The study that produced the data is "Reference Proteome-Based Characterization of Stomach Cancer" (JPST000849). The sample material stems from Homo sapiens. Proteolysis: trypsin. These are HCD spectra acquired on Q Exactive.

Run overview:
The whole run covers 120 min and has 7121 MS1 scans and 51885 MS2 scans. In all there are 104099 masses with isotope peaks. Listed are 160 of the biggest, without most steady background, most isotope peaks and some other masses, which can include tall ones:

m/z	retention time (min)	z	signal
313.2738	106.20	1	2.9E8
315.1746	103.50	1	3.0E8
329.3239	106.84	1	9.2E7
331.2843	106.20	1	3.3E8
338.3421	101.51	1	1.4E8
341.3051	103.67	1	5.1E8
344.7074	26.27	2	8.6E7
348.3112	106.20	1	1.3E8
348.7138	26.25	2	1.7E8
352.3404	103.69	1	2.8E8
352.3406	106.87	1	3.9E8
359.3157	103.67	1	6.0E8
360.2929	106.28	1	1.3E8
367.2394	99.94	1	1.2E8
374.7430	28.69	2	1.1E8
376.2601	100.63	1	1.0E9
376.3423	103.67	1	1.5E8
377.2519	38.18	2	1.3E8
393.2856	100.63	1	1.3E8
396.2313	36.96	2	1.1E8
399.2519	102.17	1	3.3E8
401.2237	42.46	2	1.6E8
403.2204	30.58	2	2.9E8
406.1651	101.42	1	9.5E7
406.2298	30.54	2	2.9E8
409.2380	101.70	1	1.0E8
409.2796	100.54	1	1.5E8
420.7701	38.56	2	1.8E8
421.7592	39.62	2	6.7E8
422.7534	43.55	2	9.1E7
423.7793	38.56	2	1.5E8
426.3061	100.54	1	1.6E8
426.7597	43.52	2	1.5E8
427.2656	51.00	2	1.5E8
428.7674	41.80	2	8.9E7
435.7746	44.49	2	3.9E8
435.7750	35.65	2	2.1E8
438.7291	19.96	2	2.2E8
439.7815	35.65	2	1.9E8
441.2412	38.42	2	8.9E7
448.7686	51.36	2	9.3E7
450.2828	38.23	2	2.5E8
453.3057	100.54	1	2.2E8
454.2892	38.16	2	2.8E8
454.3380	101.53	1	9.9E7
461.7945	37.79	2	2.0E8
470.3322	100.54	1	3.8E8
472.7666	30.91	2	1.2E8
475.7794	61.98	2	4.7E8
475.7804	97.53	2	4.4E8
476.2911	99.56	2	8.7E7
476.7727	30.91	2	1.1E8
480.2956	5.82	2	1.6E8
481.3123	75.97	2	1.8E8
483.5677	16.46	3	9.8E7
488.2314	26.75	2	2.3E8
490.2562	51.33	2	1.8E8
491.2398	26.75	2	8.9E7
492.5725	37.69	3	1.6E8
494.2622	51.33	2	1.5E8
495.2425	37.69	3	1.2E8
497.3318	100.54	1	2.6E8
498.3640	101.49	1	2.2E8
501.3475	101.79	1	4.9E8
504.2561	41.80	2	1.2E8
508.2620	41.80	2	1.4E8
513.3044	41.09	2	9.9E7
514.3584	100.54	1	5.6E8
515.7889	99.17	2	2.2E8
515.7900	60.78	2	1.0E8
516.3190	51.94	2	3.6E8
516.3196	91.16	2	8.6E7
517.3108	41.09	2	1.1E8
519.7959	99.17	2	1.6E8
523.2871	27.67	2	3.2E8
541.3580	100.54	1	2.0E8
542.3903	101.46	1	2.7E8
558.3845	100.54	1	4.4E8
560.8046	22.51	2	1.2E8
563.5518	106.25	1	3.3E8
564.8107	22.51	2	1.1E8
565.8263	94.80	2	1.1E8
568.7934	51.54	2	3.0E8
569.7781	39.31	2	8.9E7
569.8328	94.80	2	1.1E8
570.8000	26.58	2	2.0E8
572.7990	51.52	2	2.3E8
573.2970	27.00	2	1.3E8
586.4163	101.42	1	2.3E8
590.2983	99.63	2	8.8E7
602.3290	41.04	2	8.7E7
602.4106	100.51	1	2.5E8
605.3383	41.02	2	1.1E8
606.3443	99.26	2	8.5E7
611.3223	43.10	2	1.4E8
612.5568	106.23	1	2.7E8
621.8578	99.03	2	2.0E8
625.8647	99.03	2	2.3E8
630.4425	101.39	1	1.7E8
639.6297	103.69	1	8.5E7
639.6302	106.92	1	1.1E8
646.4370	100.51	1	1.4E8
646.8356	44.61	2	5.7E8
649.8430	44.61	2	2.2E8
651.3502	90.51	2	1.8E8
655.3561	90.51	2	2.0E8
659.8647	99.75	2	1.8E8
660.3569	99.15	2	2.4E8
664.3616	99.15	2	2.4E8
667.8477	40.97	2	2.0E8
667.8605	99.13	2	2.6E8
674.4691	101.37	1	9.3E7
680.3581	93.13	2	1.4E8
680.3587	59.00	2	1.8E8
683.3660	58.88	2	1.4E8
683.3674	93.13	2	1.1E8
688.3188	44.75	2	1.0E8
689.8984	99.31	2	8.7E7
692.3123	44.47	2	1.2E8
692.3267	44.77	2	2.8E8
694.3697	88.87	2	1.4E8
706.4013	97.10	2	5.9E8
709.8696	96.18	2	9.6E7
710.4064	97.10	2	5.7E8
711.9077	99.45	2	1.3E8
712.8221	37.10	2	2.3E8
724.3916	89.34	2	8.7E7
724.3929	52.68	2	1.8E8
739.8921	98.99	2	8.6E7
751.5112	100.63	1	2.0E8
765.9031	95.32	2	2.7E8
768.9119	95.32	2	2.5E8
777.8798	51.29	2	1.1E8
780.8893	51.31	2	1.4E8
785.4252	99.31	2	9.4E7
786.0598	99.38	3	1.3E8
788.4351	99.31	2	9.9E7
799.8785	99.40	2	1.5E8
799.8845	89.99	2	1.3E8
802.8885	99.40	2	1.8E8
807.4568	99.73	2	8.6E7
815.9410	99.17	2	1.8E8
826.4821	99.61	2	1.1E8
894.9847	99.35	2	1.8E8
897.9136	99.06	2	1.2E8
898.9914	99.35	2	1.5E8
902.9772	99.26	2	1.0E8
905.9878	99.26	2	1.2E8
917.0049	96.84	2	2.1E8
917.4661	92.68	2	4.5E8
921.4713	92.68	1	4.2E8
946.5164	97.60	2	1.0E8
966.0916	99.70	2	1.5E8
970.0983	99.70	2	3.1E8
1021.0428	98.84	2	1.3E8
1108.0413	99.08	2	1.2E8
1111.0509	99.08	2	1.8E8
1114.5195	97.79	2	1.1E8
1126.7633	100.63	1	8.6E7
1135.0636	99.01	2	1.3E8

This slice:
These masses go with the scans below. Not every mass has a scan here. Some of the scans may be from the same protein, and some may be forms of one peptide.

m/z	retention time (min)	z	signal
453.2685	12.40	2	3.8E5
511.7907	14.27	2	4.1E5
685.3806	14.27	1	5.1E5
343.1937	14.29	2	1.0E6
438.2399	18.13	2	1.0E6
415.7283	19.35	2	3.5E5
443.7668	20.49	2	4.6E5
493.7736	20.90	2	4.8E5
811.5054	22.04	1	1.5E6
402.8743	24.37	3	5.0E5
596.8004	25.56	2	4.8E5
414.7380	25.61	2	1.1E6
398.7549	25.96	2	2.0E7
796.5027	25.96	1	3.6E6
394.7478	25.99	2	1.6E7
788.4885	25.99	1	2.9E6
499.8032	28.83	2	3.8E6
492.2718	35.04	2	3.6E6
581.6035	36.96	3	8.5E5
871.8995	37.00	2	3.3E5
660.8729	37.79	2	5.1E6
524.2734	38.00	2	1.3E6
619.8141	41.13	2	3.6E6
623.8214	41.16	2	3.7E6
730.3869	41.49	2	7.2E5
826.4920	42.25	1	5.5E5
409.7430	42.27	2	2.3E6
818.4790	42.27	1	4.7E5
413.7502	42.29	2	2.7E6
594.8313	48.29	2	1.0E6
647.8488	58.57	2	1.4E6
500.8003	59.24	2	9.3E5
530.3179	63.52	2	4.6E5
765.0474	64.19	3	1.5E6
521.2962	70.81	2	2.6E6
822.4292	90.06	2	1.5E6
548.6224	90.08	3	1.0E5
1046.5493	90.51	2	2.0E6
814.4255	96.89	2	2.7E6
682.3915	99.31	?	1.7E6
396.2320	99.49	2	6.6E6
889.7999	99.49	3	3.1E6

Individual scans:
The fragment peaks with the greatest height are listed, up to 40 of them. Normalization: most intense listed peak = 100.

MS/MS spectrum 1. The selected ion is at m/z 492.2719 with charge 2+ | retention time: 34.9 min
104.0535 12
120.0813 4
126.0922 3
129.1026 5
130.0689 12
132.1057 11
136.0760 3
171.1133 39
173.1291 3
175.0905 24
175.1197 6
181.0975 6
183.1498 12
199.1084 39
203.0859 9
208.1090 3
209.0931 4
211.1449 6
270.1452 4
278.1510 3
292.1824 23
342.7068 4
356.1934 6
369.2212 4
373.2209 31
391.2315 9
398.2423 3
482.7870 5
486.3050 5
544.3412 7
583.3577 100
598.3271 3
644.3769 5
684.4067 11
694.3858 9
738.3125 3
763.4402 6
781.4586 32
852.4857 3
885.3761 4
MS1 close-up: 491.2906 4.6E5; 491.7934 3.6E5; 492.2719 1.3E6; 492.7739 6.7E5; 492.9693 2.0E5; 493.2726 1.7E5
Ions assigned:
- 175.1197: y1 +R
- 373.2209: y3 +PT
- 486.3050: y4 +I
- 583.3577: y5 +P
- 292.1824: y5²⁺
- 684.4067: y6 +T
- 342.7068: y6²⁺
- 781.4586: y7 +P
- 391.2315: y7²⁺
- 203.0859: b2 +MA
- 356.1934: y3-NH3
- 175.0905: a2
- 171.1133: int. PT-CO
- 181.0975: int. PT-H2O
- 183.1498: int. PI-CO
- 199.1084: int. PT
- 211.1449: int. PI
- 270.1452: int. APT
- 104.0535: imm. M
Plausible peptides:
- MAPTPIPTR (99%)
From: Drebrin (DBN1, Q16643)

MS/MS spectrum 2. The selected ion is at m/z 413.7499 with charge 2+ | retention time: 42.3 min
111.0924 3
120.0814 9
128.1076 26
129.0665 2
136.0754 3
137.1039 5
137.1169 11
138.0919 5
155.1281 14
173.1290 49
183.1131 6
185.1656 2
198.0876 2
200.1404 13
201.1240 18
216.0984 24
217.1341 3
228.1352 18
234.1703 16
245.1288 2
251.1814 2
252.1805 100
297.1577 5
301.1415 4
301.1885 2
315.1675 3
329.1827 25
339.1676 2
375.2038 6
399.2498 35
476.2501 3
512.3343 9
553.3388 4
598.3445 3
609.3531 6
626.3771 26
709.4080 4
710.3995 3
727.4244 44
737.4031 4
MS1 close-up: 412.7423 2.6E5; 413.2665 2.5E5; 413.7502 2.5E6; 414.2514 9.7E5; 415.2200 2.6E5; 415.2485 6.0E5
Ions assigned:
- 155.1281: y1 +K(+8)
- 252.1805: y2 +P
- 399.2498: y3 +F
- 512.3343: y4 +I
- 626.3771: y5 +N
- 727.4244: y6 +T
- 201.1240: b2 +VT
- 315.1675: b3 +N
- 137.1169: y1-H2O
- 234.1703: y2-H2O
- 609.3531: y5-NH3
- 709.4080: y6-H2O
- 710.3995: y6-NH3
- 183.1131: b2-H2O
- 297.1577: b3-H2O
- 173.1290: a2
- 198.0876: int. TN-H2O
- 200.1404: int. NI-CO
- 216.0984: int. TN
- 217.1341: int. FP-CO
- 228.1352: int. NI
- 245.1288: int. FP
- 329.1827: int. TNI
- 375.2038: int. NIF
- 476.2501: int. TNIF
- 120.0814: imm. F
Plausible peptides:
- VTNIFPK(+8) (99%)
From: Dolichyl-diphosphooligosaccharide--protein glycosyltransferase subunit STT3B (STT3B, Q8TCJ2)

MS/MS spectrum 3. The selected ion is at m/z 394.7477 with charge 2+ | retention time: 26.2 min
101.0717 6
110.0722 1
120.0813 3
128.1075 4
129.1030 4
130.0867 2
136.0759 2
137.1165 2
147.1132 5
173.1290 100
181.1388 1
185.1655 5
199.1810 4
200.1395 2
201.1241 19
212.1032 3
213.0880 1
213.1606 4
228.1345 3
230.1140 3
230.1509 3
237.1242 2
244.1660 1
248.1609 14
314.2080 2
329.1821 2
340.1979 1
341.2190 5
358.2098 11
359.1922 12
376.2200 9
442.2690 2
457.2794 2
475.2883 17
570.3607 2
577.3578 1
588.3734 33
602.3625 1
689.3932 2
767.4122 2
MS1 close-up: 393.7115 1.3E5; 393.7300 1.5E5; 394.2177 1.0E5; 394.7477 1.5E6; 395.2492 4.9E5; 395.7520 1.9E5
Ions assigned:
- 147.1132: y1 +K
- 248.1609: y2 +T
- 376.2200: y3 +Q
- 475.2883: y4 +V
- 588.3734: y5 +L
- 201.1241: b2 +SL
- 314.2080: b3 +L
- 129.1030: y1-H2O
- 130.0867: y1-NH3
- 230.1509: y2-H2O
- 358.2098: y3-H2O
- 359.1922: y3-NH3
- 457.2794: y4-H2O
- 570.3607: y5-H2O
- 173.1290: a2
- 185.1655: int. LV-CO
- 200.1395: int. VQ-CO
- 212.1032: int. QT-H2O
- 213.1606: int. LV
- 228.1345: int. VQ
- 230.1140: int. QT
- 329.1821: int. VQT
- 341.2190: int. LVQ
- 442.2690: int. LVQT
- 101.0717: imm. Q
Plausible peptides:
- SLLVQTK (99%)
From: Large ribosomal subunit protein uL3 (RPL3, P39023)

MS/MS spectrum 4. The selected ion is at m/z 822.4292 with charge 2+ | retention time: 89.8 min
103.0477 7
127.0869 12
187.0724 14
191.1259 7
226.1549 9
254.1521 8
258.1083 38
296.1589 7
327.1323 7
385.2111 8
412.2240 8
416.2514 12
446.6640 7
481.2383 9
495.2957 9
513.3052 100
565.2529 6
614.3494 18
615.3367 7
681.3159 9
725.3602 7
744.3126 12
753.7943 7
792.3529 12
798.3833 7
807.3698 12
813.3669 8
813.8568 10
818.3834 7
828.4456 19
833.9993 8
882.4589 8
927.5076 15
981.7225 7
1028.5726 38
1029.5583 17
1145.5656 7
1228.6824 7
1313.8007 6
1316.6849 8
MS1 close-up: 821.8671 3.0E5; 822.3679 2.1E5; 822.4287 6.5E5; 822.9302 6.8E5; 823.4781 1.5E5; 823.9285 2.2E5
Ions assigned:
- 416.2514: y4
- 513.3052: y5 +P
- 614.3494: y6 +T
- 828.4456: y8 +DV
- 927.5076: y9 +V
- 1028.5726: y10 +T
- 1228.6824: y12 +SL
- 187.0724: b2 +AD
- 258.1083: b3 +A
- 495.2957: y5-H2O
- 296.1589: int. TPP
Plausible peptides:
- ADAASSLTVDVTPPTAK (99%)
From: Golgi reassembly-stacking protein 2 (GORASP2, Q9H8Y8)

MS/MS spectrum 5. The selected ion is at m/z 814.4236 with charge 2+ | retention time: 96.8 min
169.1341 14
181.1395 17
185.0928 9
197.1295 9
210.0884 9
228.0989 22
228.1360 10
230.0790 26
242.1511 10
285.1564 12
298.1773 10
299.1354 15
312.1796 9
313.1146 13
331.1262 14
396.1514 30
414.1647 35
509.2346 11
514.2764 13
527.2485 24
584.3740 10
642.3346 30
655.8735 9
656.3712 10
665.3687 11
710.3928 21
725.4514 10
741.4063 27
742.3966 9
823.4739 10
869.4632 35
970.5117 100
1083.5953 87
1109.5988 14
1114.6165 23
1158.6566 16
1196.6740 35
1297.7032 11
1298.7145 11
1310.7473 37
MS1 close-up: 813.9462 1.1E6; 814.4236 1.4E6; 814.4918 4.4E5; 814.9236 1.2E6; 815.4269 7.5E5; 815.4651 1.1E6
Ions assigned:
- 181.1395: y1 +R(+6)
- 312.1796: y2 +M
- 514.2764: y4 +TT
- 642.3346: y5 +Q
- 741.4063: y6 +V
- 869.4632: y7 +Q
- 970.5117: y8 +T
- 1083.5953: y9 +L
- 1196.6740: y10 +L
- 230.0790: b2 +DN
- 331.1262: b3 +T
- 313.1146: b3-H2O
- 414.1647: b4-H2O
- 527.2485: b5-H2O
- 228.1360: int. QV
Plausible peptides:
- DNTTLLTQVQTTMR(+6) (99%)
From: Dynactin subunit 2 (DCTN2, Q13561)

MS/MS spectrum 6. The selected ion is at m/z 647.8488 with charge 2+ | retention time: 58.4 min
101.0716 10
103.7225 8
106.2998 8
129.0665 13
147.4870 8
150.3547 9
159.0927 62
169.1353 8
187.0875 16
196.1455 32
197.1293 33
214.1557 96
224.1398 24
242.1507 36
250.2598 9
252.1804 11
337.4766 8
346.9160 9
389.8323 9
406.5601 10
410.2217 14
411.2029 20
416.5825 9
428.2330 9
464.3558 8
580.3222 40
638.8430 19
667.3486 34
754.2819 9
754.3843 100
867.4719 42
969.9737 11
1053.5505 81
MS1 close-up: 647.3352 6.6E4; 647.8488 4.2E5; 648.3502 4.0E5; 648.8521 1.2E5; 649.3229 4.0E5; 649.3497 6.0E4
Ions assigned:
- 252.1804: y2 +PK(+8)
- 580.3222: y6
- 667.3486: y7 +S
- 754.3843: y8 +S
- 867.4719: y9 +L
- 1053.5505: y10 +W
- 242.1507: b2 +QI
- 428.2330: b3 +W
- 224.1398: b2-H2O
- 410.2217: b3-H2O
- 411.2029: b3-NH3
- 101.0716: a1
- 214.1557: a2
- 638.8430: prec-H2O²⁺
- 159.0927: imm. W
Plausible peptides:
- QIWLSSPSSGPK(+8) (99%)
From: Frataxin, mitochondrial (FXN, Q16595)

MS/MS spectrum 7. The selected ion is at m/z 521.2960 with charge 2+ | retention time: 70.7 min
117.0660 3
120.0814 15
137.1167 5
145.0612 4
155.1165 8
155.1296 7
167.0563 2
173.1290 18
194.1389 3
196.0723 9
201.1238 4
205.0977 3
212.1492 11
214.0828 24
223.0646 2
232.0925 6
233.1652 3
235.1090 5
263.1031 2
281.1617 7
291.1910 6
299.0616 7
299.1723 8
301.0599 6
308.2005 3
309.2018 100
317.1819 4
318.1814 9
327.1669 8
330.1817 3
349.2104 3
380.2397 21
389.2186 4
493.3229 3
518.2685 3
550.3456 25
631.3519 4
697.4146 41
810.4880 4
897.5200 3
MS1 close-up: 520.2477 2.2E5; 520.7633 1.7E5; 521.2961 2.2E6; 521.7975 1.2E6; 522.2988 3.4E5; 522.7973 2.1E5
Ions assigned:
- 155.1296: y1 +K(+8)
- 212.1492: y2 +G
- 309.2018: y3 +P
- 380.2397: y4 +A
- 493.3229: y5 +L
- 550.3456: y6 +G
- 697.4146: y7 +F
- 349.2104: y7²⁺
- 145.0612: b2 +GS
- 232.0925: b3 +S
- 137.1167: y1-H2O
- 194.1389: y2-H2O
- 291.1910: y3-H2O
- 214.0828: b3-H2O
- 327.1669: b4-H2O
- 117.0660: a2
- 173.1290: int. SI-CO
- 201.1238: int. SI
- 205.0977: int. FG
- 318.1814: int. IFG
- 389.2186: int. FGLA
- 120.0814: imm. F
Plausible peptides:
- GSSIFGLAPGK(+8) (99%)
From: Alkaline phosphatase, placental type (ALPP, P05187) (or a close relative)

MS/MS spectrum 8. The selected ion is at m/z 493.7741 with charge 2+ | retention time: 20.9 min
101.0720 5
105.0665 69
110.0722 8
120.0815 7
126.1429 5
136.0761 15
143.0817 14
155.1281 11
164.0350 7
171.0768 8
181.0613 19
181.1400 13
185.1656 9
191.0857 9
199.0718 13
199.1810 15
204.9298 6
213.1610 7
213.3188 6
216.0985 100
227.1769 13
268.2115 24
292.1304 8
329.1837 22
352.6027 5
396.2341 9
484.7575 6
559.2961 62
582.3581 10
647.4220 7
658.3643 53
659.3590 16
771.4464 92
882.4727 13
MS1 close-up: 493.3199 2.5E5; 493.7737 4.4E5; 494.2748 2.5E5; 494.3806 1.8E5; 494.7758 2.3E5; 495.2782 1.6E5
Ions assigned:
- 181.1400: y1 +R(+6)
- 396.2341: y3 +QS
- 559.2961: y4 +Y
- 658.3643: y5 +V
- 771.4464: y6 +L
- 216.0985: b2 +SQ
- 329.1837: b3 +L
- 199.0718: b2-NH3
- 185.1656: int. LV-CO
- 213.1610: int. LV
- 292.1304: int. YQ
- 101.0720: imm. Q
- 136.0761: imm. Y
Plausible peptides:
- SQLVYQSR(+6) (99%)
From: Galectin-3-binding protein (LGALS3BP, Q08380)

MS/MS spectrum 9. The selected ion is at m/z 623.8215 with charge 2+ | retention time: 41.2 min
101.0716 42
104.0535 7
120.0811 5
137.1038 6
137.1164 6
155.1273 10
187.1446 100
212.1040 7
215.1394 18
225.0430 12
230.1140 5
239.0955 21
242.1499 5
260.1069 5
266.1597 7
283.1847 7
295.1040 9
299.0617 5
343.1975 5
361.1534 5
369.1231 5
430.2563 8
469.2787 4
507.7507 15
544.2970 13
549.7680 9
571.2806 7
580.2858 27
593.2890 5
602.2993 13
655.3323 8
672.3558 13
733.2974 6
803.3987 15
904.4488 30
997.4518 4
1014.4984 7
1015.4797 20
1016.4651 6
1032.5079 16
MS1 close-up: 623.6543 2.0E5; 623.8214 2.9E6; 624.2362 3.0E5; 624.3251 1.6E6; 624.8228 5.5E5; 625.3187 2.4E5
Ions assigned:
- 155.1273: y1 +K(+8)
- 283.1847: y2 +Q
- 430.2563: y3 +F
- 544.2970: y4 +N
- 672.3558: y5 +Q
- 803.3987: y6 +M
- 904.4488: y7 +T
- 1032.5079: y8 +Q
- 215.1394: b2 +TL
- 343.1975: b3 +Q
- 137.1164: y1-H2O
- 266.1597: y2-NH3
- 655.3323: y5-NH3
- 1014.4984: y8-H2O
- 1015.4797: y8-NH3
- 507.7507: y8-H2O²⁺
- 187.1446: a2
- 212.1040: int. QT-H2O
- 230.1140: int. QT
- 242.1499: int. LQ
- 260.1069: int. MQ
- 361.1534: int. QTM
- 101.0716: imm. Q
- 104.0535: imm. M
- 120.0811: imm. F
Plausible peptides:
- TLQTMQNFQK(+8) (99%)
From: Charged multivesicular body protein 2b (CHMP2B, Q9UQN3)

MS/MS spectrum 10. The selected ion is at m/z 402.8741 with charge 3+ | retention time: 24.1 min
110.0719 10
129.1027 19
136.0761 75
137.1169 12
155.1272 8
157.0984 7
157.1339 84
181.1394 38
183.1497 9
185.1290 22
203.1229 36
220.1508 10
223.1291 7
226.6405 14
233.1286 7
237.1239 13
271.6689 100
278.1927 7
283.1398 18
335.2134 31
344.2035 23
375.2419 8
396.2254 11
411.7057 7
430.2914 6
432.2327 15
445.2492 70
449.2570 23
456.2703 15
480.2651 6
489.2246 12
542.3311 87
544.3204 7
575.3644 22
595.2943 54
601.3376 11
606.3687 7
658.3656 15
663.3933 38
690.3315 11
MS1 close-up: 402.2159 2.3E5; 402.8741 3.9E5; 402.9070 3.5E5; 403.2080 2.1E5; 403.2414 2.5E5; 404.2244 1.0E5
Ions assigned:
- 181.1394: y1 +R(+6)
- 278.1927: y2 +P
- 335.2134: y3 +G
- 449.2570: y4 +N
- 220.1508: b2 +GR(+6)
- 480.2651: b4 +PY
- 595.2943: b5 +D
- 432.2327: y4-NH3
- 203.1229: b2-NH3
- 136.0761: imm. Y
Plausible peptides:
- GR(+6)PYDYNGPR(+6) (99%)
From: Protein disulfide-isomerase A4 (PDIA4, P13667)

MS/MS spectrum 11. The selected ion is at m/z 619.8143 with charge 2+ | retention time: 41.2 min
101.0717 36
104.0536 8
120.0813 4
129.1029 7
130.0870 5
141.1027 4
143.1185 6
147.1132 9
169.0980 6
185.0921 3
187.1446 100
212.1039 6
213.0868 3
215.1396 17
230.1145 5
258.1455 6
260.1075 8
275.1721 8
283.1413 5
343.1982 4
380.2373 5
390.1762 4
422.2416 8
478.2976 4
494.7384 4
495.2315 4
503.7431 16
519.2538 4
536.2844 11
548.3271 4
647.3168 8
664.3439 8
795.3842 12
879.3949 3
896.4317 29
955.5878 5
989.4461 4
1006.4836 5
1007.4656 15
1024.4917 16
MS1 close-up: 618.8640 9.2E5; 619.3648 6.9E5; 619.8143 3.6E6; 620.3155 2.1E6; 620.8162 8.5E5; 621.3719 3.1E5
Against scan 9, this peptide measures about 8.01 Da lighter. Shared peaks include that scan's b2 and b3. Shifted by that mass: scan 9's y1 to 147.1132, y2 to 275.1721, y3 to 422.2416, y4 to 536.2844, y5 to 664.3439.
Ions assigned:
- 147.1132: y1 +K
- 275.1721: y2 +Q
- 422.2416: y3 +F
- 536.2844: y4 +N
- 664.3439: y5 +Q
- 795.3842: y6 +M
- 896.4317: y7 +T
- 1024.4917: y8 +Q
- 215.1396: b2 +TL
- 343.1982: b3 +Q
- 129.1029: y1-H2O
- 130.0870: y1-NH3
- 258.1455: y2-NH3
- 519.2538: y4-NH3
- 647.3168: y5-NH3
- 1006.4836: y8-H2O
- 1007.4656: y8-NH3
- 503.7431: y8-H2O²⁺
- 187.1446: a2
- 212.1039: int. QT-H2O
- 230.1145: int. QT
- 260.1075: int. MQ
- 390.1762: int. QNF
- 101.0717: imm. Q
- 104.0536: imm. M
- 120.0813: imm. F
Plausible peptides:
- TLQTMQNFQK (99%)
From: Charged multivesicular body protein 2b (CHMP2B, Q9UQN3)

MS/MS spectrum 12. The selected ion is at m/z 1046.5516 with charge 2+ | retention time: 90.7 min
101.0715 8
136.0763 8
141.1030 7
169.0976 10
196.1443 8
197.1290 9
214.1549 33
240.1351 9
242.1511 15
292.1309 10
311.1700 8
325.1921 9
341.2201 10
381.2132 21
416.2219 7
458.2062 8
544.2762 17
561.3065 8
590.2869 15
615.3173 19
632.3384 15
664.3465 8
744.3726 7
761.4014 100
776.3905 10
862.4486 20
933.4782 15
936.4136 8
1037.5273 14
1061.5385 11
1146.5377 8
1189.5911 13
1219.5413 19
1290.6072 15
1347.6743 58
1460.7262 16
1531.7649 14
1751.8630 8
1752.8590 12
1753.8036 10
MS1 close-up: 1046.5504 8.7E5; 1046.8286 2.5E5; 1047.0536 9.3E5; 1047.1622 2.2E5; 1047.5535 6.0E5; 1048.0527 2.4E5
Ions assigned:
- 325.1921: y3 +SGR(+6)
- 664.3465: y7
- 761.4014: y8 +P
- 862.4486: y9 +T
- 933.4782: y10 +A
- 1061.5385: y11 +Q
- 1189.5911: y12 +Q
- 1347.6743: y14 +GT
- 1460.7262: y15 +I
- 1531.7649: y16 +A
- 1751.8630: y18 +GY
- 242.1511: b2 +QI
- 341.2201: b3 +V
- 561.3065: b5 +GY
- 632.3384: b6 +A
- 744.3726: y8-NH3
- 381.2132: b4-NH3
- 544.2762: b5-NH3
- 615.3173: b6-NH3
- 101.0715: a1
- 214.1549: a2
- 1037.5273: prec-H2O²⁺
- 141.1030: int. PA-CO
- 169.0976: int. PA
- 292.1309: int. GYA
- 136.0763: imm. Y
- 1752.8590: y18 13C
Plausible peptides:
- QIVGYAIGTQQATPGPANSGR(+6) (99%)
From: Cell adhesion molecule CEACAM1 (CEACAM1, P13688)

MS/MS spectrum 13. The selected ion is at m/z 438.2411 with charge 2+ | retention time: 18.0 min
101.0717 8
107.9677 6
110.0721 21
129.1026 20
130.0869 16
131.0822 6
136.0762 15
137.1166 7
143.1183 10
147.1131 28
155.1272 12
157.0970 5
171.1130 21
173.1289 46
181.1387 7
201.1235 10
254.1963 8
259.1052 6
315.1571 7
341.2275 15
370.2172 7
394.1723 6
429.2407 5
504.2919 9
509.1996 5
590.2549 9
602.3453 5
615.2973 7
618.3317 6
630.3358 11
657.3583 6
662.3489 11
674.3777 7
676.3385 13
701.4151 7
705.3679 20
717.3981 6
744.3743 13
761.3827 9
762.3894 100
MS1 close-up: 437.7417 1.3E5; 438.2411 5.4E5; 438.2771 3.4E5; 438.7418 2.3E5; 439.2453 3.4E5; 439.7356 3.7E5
Ions assigned:
- 155.1272: y1 +K(+8)
- 254.1963: y2 +V
- 341.2275: y3 +S
- 504.2919: y4 +Y
- 618.3317: y5 +N
- 705.3679: y6 +S
- 762.3894: y7 +G
- 171.1130: b2 +IG
- 137.1166: y1-H2O
- 744.3743: y7-H2O
- 143.1183: a2
- 259.1052: int. GSN
- 136.0762: imm. Y
Plausible peptides:
- IGSNYSVK(+8) (99%)
From: Sulfide:quinone oxidoreductase, mitochondrial (SQOR, Q9Y6N5)

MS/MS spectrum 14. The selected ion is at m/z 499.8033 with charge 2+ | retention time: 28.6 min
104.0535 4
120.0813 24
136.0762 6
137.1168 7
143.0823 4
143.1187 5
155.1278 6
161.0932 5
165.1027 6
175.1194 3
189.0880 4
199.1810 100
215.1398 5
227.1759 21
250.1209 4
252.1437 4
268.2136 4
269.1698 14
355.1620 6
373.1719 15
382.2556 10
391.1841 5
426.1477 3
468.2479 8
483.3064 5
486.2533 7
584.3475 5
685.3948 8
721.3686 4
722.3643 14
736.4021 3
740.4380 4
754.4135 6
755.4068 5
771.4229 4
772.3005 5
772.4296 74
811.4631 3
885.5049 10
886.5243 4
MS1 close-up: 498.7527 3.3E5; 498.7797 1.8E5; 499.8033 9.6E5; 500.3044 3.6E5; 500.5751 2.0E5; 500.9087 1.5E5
Ions assigned:
- 155.1278: y1 +K(+8)
- 269.1698: y2 +N
- 382.2556: y3 +L
- 483.3064: y4 +T
- 584.3475: y5 +T
- 685.3948: y6 +T
- 772.4296: y7 +S
- 885.5049: y8 +I
- 227.1759: b2 +II
- 137.1168: y1-H2O
- 252.1437: y2-NH3
- 754.4135: y7-H2O
- 755.4068: y7-NH3
- 199.1810: a2
- 161.0932: int. ST-CO
- 189.0880: int. ST
- 215.1398: int. TL
- 391.1841: int. STTT
Plausible peptides:
- IISTTTLNK(+8) (99%)
From: Keratin, type II cytoskeletal 4 (KRT4, P19013) (or a close relative), a common contaminant

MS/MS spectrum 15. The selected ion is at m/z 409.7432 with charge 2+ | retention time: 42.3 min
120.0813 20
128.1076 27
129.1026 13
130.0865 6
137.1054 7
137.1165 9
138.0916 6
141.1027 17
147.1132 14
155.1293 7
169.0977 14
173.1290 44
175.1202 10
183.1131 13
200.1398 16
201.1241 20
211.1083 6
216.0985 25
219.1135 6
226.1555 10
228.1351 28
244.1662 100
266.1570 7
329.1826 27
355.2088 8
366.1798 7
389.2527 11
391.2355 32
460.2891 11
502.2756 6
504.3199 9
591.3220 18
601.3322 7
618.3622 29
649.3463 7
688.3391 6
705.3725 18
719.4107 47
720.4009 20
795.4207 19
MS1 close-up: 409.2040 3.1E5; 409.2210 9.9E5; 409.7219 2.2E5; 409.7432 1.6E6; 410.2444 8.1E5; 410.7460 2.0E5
Against scan 2, this peptide measures about 8.01 Da lighter. Recurring here: that scan's b2. Moved by the same mass: scan 2's y1 to 147.1132, y2 to 244.1662, y3 to 391.2355, y4 to 504.3199, y5 to 618.3622.
Ions assigned:
- 147.1132: y1 +K
- 244.1662: y2 +P
- 391.2355: y3 +F
- 504.3199: y4 +I
- 618.3622: y5 +N
- 719.4107: y6 +T
- 201.1241: b2 +VT
- 129.1026: y1-H2O
- 130.0865: y1-NH3
- 226.1555: y2-H2O
- 601.3322: y5-NH3
- 183.1131: b2-H2O
- 173.1290: a2
- 200.1398: int. NI-CO
- 216.0985: int. TN
- 228.1351: int. NI
- 329.1826: int. TNI
- 120.0813: imm. F
Plausible peptides:
- VTNIFPK (99%)
From: Dolichyl-diphosphooligosaccharide--protein glycosyltransferase subunit STT3B (STT3B, Q8TCJ2)

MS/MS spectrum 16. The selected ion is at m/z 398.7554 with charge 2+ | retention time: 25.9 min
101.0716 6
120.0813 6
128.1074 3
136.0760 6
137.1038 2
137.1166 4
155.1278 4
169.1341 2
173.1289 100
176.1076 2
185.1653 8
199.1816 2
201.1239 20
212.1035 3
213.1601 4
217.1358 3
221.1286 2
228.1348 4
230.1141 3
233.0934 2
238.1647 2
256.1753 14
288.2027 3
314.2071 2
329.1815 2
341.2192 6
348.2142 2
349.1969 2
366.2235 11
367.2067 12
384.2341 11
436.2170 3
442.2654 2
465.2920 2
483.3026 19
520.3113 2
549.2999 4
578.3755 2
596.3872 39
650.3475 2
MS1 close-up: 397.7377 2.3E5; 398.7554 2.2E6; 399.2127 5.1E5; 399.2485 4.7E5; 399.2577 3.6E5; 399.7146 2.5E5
Relative to scan 3, the neutral mass is about 8.02 Da heavier. Recurring here: scan 3's b2 and b3. Shifted by that mass: scan 3's y1 to 155.1278, y2 to 256.1753, y3 to 384.2341, y4 to 483.3026, y5 to 596.3872.
Ions assigned:
- 155.1278: y1 +K(+8)
- 256.1753: y2 +T
- 384.2341: y3 +Q
- 483.3026: y4 +V
- 596.3872: y5 +L
- 201.1239: b2 +SL
- 314.2071: b3 +L
- 137.1166: y1-H2O
- 238.1647: y2-H2O
- 366.2235: y3-H2O
- 367.2067: y3-NH3
- 465.2920: y4-H2O
- 578.3755: y5-H2O
- 173.1289: a2
- 185.1653: int. LV-CO
- 212.1035: int. QT-H2O
- 213.1601: int. LV
- 228.1348: int. VQ
- 230.1141: int. QT
- 329.1815: int. VQT
- 341.2192: int. LVQ
- 442.2654: int. LVQT
- 101.0716: imm. Q
Plausible peptides:
- SLLVQTK(+8) (99%)
From: Large ribosomal subunit protein uL3 (RPL3, P39023)

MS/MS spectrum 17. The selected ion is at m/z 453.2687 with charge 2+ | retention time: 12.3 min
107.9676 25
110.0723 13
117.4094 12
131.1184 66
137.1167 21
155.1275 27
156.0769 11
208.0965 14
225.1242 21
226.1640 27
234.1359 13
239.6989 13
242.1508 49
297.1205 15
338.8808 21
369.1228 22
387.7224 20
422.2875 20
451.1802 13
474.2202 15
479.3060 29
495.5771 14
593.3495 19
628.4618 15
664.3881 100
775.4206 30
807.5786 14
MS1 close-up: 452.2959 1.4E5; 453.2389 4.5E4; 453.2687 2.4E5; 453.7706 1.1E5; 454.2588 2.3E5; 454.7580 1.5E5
Ions assigned:
- 155.1275: y1 +K(+8)
- 226.1640: y2 +A
- 422.2875: y4 +PV
- 479.3060: y5 +G
- 593.3495: y6 +N
- 664.3881: y7 +A
- 242.1508: b2 +LQ
- 137.1167: y1-H2O
- 775.4206: y8-NH3
- 225.1242: b2-NH3
Plausible peptides:
- LQANGPVAK(+8) (99%)
From: Nucleolar and coiled-body phosphoprotein 1 (NOLC1, Q14978)

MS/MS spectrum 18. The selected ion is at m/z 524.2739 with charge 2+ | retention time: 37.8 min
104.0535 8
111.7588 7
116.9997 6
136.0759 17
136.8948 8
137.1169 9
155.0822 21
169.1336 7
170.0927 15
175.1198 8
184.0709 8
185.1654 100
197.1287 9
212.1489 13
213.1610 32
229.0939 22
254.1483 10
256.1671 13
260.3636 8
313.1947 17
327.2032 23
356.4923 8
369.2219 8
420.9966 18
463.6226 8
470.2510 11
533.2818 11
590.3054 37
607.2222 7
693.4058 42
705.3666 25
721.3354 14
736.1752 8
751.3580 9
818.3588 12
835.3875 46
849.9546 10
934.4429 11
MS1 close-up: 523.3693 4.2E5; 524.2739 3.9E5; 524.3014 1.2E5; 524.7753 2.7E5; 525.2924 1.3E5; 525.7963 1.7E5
Ions assigned:
- 212.1489: y2 +GK(+8)
- 313.1947: y3 +T
- 533.2818: y5 +GY
- 590.3054: y6 +G
- 721.3354: y7 +M
- 835.3875: y8 +N
- 934.4429: y9 +V
- 213.1610: b2 +LV
- 327.2032: b3 +N
- 137.1169: y1-H2O
- 818.3588: y8-NH3
- 185.1654: a2
- 104.0535: imm. M
- 136.0759: imm. Y
Plausible peptides:
- LVNMGGYTGK(+8) (99%)
From: Schlafen family member 11 (SLFN11, Q7Z7L1) (or a close relative)

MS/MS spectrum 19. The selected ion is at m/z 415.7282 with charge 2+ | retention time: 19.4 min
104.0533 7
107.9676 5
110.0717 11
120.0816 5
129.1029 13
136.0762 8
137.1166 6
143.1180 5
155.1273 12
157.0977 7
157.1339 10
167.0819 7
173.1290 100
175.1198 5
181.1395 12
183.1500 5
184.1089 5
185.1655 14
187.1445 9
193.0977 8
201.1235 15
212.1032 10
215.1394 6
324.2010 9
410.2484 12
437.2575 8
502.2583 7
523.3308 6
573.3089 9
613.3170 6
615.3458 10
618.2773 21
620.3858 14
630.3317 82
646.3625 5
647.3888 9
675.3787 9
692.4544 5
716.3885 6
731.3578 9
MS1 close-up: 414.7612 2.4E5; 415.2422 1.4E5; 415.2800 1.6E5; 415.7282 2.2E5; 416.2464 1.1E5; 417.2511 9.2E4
Ions assigned:
- 181.1395: y1 +R(+6)
- 410.2484: y4 +TGA
- 573.3089: y5 +Y
- 630.3317: y6 +G
- 201.1235: b2 +SL
- 173.1290: a2
- 136.0762: imm. Y
Plausible peptides:
- SLGYTGAR(+6) (98%)
From: Thiosulfate:glutathione sulfurtransferase (TSTD1, Q8NFU3)

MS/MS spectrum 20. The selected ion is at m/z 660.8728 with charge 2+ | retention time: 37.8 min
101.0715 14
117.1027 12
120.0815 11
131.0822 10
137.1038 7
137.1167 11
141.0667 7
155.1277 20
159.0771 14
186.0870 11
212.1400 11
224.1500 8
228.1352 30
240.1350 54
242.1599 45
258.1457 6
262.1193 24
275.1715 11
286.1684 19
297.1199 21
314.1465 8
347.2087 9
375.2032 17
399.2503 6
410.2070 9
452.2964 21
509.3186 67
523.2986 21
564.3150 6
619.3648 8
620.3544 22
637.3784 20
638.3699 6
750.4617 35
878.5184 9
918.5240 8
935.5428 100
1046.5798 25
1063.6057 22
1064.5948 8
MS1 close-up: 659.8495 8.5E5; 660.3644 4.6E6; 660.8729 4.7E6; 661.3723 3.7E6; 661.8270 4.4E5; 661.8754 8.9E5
Ions assigned:
- 155.1277: y1 +K(+8)
- 242.1599: y2 +S
- 452.2964: y4 +PI
- 509.3186: y5 +G
- 637.3784: y6 +Q
- 750.4617: y7 +L
- 878.5184: y8 +Q
- 935.5428: y9 +G
- 1063.6057: y10 +Q
- 159.0771: b2 +GT
- 258.1457: b3 +V
- 137.1167: y1-H2O
- 224.1500: y2-H2O
- 619.3648: y6-H2O
- 620.3544: y6-NH3
- 918.5240: y9-NH3
- 1046.5798: y10-NH3
- 523.2986: y10-H2O²⁺
- 141.0667: b2-H2O
- 240.1350: b3-H2O
- 131.0822: a2
- 186.0870: int. QG
- 228.1352: int. VQ
- 314.1465: int. QGQ
- 101.0715: imm. Q
Plausible peptides:
- GTVQGQLQGPISK(+8) (99%)
From: Acylphosphatase-1 (ACYP1, P07311)

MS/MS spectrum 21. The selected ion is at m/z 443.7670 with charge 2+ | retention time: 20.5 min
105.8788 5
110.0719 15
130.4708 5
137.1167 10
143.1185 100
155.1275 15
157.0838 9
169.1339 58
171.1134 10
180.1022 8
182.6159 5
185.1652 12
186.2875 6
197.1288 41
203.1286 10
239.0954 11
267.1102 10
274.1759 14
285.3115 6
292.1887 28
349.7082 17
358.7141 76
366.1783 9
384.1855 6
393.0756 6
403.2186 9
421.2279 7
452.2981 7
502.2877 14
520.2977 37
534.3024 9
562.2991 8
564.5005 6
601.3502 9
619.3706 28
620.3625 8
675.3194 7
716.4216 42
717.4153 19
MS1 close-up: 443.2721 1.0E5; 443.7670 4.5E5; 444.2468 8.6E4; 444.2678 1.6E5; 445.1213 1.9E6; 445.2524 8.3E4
Ions assigned:
- 155.1275: y1 +K(+8)
- 292.1887: y2 +H
- 421.2279: y3 +E
- 520.2977: y4 +V
- 619.3706: y5 +V
- 716.4216: y6 +P
- 358.7141: y6²⁺
- 171.1134: b2 +GI
- 137.1167: y1-H2O
- 274.1759: y2-H2O
- 403.2186: y3-H2O
- 502.2877: y4-H2O
- 601.3502: y5-H2O
- 349.7082: y6-H2O²⁺
- 143.1185: a2
- 169.1339: int. PV-CO
- 197.1288: int. PV
- 267.1102: int. EH
- 366.1783: int. VEH
- 562.2991: int. PVVEH
- 110.0719: imm. H
Plausible peptides:
- GIPVVEHK(+8) (99%)
From: DNA topoisomerase 2-beta (TOP2B, Q02880) (or a close relative)

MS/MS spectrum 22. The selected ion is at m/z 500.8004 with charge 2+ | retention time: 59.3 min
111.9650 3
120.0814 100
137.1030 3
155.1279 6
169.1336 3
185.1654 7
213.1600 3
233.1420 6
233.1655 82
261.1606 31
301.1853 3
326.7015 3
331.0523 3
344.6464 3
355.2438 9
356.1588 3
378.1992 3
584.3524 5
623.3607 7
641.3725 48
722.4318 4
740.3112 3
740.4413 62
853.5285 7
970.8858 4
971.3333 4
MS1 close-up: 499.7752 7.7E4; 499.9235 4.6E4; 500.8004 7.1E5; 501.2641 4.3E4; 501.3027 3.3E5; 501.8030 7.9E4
Ions assigned:
- 155.1279: y1 +K(+8)
- 355.2438: y3 +SL
- 584.3524: y5 +TQ
- 641.3725: y6 +G
- 740.4413: y7 +V
- 853.5285: y8 +L
- 261.1606: b2 +FL
- 623.3607: y6-H2O
- 722.4318: y7-H2O
- 233.1655: a2
- 185.1654: int. LV-CO
- 213.1600: int. LV
- 120.0814: imm. F
Plausible peptides:
- FLVGTQSLK(+8) (99%)
From: EARP and GARP complex-interacting protein 1 (EIPR1, Q53HC9)

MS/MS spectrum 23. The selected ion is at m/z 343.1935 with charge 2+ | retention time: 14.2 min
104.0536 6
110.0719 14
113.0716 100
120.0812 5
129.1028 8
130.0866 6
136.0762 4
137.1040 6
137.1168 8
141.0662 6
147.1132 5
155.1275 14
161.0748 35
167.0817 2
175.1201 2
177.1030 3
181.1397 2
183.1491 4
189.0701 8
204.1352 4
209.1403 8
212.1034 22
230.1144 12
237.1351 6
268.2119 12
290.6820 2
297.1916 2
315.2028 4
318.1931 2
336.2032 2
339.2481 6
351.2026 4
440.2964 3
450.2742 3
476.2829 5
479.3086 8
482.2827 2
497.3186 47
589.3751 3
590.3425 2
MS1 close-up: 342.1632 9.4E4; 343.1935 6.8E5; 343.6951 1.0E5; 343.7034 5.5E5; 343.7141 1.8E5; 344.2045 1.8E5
Ions assigned:
- 155.1275: y1 +K(+8)
- 268.2119: y2 +L
- 339.2481: y3 +A
- 440.2964: y4 +T
- 497.3186: y5 +G
- 189.0701: b2 +GM
- 137.1168: y1-H2O
- 479.3086: y5-H2O
- 161.0748: a2
- 212.1034: int. GTA-H2O
- 230.1144: int. GTA
- 104.0536: imm. M
Plausible peptides:
- GMGTALK(+8) (99%)
From: Prohibitin-2 (PHB2, Q99623)

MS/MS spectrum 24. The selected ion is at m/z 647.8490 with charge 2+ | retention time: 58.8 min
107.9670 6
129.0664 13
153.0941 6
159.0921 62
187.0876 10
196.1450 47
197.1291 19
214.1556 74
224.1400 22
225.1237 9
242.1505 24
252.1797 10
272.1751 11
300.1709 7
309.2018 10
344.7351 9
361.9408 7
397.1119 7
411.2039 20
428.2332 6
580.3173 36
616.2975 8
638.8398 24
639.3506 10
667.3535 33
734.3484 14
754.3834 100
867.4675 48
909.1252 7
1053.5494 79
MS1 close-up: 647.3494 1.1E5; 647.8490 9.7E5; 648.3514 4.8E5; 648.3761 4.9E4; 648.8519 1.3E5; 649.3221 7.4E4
The same precursor as scan 6 and at about the same time. Recurring here: that scan's b2, b3, y2, y6, y7, y8, y9 and y10.
Ions assigned:
- 252.1797: y2 +PK(+8)
- 309.2018: y3 +G
- 580.3173: y6 +PSS
- 667.3535: y7 +S
- 754.3834: y8 +S
- 867.4675: y9 +L
- 1053.5494: y10 +W
- 242.1505: b2 +QI
- 428.2332: b3 +W
- 224.1400: b2-H2O
- 225.1237: b2-NH3
- 411.2039: b3-NH3
- 214.1556: a2
- 638.8398: prec-H2O²⁺
- 272.1751: int. IW-CO
- 300.1709: int. IW
- 159.0921: imm. W
Plausible peptides:
- QIWLSSPSSGPK(+8) (99%)
From: Frataxin, mitochondrial (FXN, Q16595)

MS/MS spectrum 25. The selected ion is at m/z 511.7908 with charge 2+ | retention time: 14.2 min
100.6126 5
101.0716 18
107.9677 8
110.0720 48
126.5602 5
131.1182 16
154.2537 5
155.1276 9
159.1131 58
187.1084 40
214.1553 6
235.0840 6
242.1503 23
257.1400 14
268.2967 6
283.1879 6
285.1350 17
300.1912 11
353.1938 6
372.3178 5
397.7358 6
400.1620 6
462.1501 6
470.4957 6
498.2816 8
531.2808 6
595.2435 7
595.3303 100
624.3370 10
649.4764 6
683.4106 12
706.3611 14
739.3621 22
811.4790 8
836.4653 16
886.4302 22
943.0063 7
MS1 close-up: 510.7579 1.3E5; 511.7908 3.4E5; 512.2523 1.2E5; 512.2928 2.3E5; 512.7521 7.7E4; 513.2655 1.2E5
Ions assigned:
- 155.1276: y1 +K(+8)
- 283.1879: y2 +Q
- 498.2816: y4 +SQ
- 595.3303: y5 +P
- 836.4653: y7 +LQ
- 187.1084: b2 +SV
- 300.1912: b3 +L
- 706.3611: y6-NH3
- 353.1938: y6-H2O²⁺
- 159.1131: a2
- 214.1553: int. LQ-CO
- 242.1503: int. LQ
- 101.0716: imm. Q
Plausible peptides:
- SVLQPSQQK(+8) (99%)
From: Nck-associated protein 1 (NCKAP1, Q9Y2A7)

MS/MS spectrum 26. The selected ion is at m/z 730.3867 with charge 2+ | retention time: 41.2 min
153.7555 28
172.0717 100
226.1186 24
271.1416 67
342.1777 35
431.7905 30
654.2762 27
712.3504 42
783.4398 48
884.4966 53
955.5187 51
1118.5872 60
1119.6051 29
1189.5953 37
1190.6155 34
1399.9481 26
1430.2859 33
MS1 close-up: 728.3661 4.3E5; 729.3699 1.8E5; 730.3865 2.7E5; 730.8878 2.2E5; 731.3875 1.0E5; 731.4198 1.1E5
Ions assigned:
- 783.4398: y8
- 884.4966: y9 +T
- 955.5187: y10 +A
- 1118.5872: y11 +Y
- 172.0717: b2 +GN
- 271.1416: b3 +V
- 342.1777: b4 +A
Plausible peptides:
- GNVAYATSTGGIVNK(+8) (90%)
From: Isoaspartyl peptidase/L-asparaginase (ASRGL1, Q7L266)

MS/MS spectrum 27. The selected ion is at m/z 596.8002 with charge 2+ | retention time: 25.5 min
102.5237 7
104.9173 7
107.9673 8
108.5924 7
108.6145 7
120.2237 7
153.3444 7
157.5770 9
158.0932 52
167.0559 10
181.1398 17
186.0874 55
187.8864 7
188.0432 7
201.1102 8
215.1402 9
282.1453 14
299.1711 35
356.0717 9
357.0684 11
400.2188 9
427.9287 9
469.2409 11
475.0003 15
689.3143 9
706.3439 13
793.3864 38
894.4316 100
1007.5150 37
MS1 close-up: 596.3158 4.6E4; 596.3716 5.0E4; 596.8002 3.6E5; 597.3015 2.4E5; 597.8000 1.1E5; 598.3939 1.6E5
Ions assigned:
- 181.1398: y1 +R(+6)
- 706.3439: y6
- 793.3864: y7 +S
- 894.4316: y8 +T
- 1007.5150: y9 +I
- 186.0874: b2 +NA
- 299.1711: b3 +I
- 400.2188: b4 +T
- 689.3143: y6-NH3
- 282.1453: b3-NH3
- 469.2409: b5-H2O
- 158.0932: a2
- 215.1402: int. IT
Plausible peptides:
- NAITSSYSSTR(+6) (99%)
From: Nuclear envelope pore membrane protein POM 121 (POM121, Q96HA1) (or a close relative)

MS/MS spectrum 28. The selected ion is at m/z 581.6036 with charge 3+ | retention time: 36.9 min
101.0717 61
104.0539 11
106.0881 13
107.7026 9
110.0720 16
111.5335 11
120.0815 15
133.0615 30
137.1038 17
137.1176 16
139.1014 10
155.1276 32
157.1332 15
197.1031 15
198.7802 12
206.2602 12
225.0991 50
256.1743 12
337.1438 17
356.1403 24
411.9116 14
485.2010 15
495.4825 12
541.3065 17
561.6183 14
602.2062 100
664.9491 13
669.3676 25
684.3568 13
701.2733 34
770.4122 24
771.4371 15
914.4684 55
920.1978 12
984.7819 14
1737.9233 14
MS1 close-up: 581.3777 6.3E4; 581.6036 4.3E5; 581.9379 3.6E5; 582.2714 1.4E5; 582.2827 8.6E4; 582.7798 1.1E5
Ions assigned:
- 155.1276: y1 +K(+8)
- 541.3065: y5
- 669.3676: y6 +Q
- 770.4122: y7 +T
- 914.4684: y9 +GS
- 225.0991: b2 +SH
- 356.1403: b3 +M
- 602.2062: b5 +MD
- 701.2733: b6 +V
- 137.1176: y1-H2O
- 197.1031: a2
- 101.0717: imm. Q
- 104.0539: imm. M
- 110.0720: imm. H
Plausible peptides:
- SHMMDVQGSTQDSAIK(+8) (99%)
From: Protein disulfide-isomerase A4 (PDIA4, P13667)

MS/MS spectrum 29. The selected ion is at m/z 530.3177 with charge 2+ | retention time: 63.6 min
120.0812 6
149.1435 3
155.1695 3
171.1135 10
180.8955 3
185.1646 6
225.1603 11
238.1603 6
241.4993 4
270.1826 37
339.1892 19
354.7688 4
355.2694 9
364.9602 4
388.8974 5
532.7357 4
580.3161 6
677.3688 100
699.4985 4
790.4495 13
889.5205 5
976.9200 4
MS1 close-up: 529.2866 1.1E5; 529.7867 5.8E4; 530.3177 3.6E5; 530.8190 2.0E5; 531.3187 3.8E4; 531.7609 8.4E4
Ions assigned:
- 238.1603: y2 +GR(+6)
- 580.3161: y5 +NVE
- 677.3688: y6 +P
- 339.1892: y6²⁺
- 790.4495: y7 +I
- 889.5205: y8 +V
- 171.1135: b2 +LG
- 270.1826: b3 +V
Plausible peptides:
- LGVIPNVEGR(+6) (99%)
From: NADPH:adrenodoxin oxidoreductase, mitochondrial (FDXR, P22570)

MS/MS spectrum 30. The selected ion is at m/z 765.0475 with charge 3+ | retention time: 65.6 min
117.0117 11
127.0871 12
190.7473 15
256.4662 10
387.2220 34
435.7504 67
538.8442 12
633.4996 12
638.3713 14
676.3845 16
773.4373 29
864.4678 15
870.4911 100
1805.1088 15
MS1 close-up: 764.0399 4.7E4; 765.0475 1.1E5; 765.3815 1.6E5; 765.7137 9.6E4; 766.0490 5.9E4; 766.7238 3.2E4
Ions assigned: nothing assigned
Plausible peptides: no reliable match

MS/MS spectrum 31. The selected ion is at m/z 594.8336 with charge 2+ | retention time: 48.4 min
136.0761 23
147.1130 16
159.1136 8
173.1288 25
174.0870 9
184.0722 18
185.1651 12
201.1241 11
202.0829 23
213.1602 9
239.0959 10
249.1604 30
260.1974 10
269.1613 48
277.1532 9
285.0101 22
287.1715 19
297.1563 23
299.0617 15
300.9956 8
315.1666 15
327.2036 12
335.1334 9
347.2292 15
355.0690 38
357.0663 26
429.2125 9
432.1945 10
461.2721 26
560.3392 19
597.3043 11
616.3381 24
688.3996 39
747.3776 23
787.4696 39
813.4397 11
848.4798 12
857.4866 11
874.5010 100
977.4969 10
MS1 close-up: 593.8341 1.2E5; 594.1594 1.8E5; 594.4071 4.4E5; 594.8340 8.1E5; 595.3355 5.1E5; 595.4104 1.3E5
Ions assigned:
- 147.1130: y1 +K
- 260.1974: y2 +I
- 347.2292: y3 +S
- 461.2721: y4 +N
- 560.3392: y5 +V
- 688.3996: y6 +Q
- 787.4696: y7 +V
- 874.5010: y8 +S
- 202.0829: b3 +GGS
- 315.1666: b4 +I
- 184.0722: b3-H2O
- 297.1563: b4-H2O
- 174.0870: a3
- 287.1715: a4
- 173.1288: int. SI-CO
- 201.1241: int. SI
- 327.2036: int. VQV
- 429.2125: int. QVNS
Plausible peptides:
- GGSISVQVNSIK (99%)
From: Nucleolar and coiled-body phosphoprotein 1 (NOLC1, Q14978)

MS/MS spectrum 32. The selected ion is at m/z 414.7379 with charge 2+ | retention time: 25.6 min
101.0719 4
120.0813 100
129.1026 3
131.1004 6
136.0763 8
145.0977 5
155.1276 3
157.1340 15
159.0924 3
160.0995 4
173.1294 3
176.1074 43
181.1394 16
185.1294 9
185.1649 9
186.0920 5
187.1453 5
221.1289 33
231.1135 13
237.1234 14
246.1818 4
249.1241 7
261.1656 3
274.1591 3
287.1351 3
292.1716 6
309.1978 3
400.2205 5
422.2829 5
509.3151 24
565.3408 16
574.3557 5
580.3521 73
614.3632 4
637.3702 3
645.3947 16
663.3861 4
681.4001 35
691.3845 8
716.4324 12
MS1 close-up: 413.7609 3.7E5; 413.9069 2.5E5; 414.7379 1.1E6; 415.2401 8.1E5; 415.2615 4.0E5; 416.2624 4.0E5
Ions assigned:
- 181.1394: y1 +R(+6)
- 309.1978: y2 +Q
- 422.2829: y3 +I
- 509.3151: y4 +S
- 580.3521: y5 +A
- 681.4001: y6 +T
- 249.1241: b2 +FT
- 292.1716: y2-NH3
- 663.3861: y6-H2O
- 231.1135: b2-H2O
- 221.1289: a2
- 400.2205: int. ASIQ
- 101.0719: imm. Q
- 120.0813: imm. F
Plausible peptides:
- FTASIQR(+6) (99%)
From: Structural maintenance of chromosomes protein 4 (SMC4, Q9NTJ3)

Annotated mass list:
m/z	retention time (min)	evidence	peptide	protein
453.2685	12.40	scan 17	LQANGPVAK(+8)	NOLC1
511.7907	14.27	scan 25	SVLQPSQQK(+8)	NCKAP1
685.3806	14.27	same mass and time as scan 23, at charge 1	GMGTALK(+8)	PHB2
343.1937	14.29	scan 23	GMGTALK(+8)	PHB2
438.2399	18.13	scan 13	IGSNYSVK(+8)	SQOR
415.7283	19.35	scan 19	SLGYTGAR(+6)	TSTD1
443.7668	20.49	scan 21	GIPVVEHK(+8)	TOP2B (or a close relative)
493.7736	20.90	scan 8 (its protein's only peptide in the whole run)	SQLVYQSR(+6)	LGALS3BP (rests on one peptide)
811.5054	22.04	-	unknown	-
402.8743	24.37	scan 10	GR(+6)PYDYNGPR(+6)	PDIA4
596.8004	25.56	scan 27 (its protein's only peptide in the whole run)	NAITSSYSSTR(+6)	POM121 (or a close relative) (rests on one peptide)
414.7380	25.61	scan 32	FTASIQR(+6)	SMC4
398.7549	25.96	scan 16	SLLVQTK(+8)	RPL3
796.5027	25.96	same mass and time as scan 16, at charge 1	SLLVQTK(+8)	RPL3
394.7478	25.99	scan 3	SLLVQTK	RPL3
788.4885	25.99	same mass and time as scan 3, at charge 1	SLLVQTK	RPL3
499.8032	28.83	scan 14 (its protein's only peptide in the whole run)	IISTTTLNK(+8)	KRT4 (or a close relative), a contaminant (rests on one peptide)
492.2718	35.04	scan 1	MAPTPIPTR	DBN1
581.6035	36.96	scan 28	SHMMDVQGSTQDSAIK(+8)	PDIA4
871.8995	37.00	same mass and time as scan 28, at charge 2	SHMMDVQGSTQDSAIK(+8)	PDIA4
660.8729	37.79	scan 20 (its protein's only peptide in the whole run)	GTVQGQLQGPISK(+8)	ACYP1 (rests on one peptide)
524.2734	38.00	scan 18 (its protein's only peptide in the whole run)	LVNMGGYTGK(+8)	SLFN11 (or a close relative) (rests on one peptide)
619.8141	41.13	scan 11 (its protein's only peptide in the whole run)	TLQTMQNFQK	CHMP2B (rests on one peptide)
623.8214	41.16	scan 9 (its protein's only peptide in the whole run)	TLQTMQNFQK(+8)	CHMP2B (rests on one peptide)
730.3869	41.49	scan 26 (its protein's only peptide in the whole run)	GNVAYATSTGGIVNK(+8)	ASRGL1 (rests on one peptide)
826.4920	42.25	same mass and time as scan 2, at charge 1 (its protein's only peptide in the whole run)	VTNIFPK(+8)	STT3B (rests on one peptide)
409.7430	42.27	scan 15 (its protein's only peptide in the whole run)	VTNIFPK	STT3B (rests on one peptide)
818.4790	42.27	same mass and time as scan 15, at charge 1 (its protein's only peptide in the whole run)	VTNIFPK	STT3B (rests on one peptide)
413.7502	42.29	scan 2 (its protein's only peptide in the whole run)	VTNIFPK(+8)	STT3B (rests on one peptide)
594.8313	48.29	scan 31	GGSISVQVNSIK	NOLC1
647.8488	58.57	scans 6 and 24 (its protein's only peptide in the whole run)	QIWLSSPSSGPK(+8)	FXN (rests on one peptide)
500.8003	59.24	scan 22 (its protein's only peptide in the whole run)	FLVGTQSLK(+8)	EIPR1 (rests on one peptide)
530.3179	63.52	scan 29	LGVIPNVEGR(+6)	FDXR
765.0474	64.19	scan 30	unknown	-
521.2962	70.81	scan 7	GSSIFGLAPGK(+8)	ALPP (or a close relative)
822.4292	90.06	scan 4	ADAASSLTVDVTPPTAK	GORASP2
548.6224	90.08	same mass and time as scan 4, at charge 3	ADAASSLTVDVTPPTAK	GORASP2
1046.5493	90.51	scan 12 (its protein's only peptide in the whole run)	QIVGYAIGTQQATPGPANSGR(+6)	CEACAM1 (rests on one peptide)
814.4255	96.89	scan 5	DNTTLLTQVQTTMR(+6)	DCTN2
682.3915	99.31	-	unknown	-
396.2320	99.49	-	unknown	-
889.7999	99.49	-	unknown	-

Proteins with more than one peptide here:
- Scans 10 and 28: 2 peptides of Protein disulfide-isomerase A4 (PDIA4, P13667). These scans cover residues 261-270 and 371-386 of its 645 residues.
- Scans 17 and 31: 2 peptides of Nucleolar and coiled-body phosphoprotein 1 (NOLC1, Q14978). These scans cover residues 68-76 and 684-695 of its 699 residues.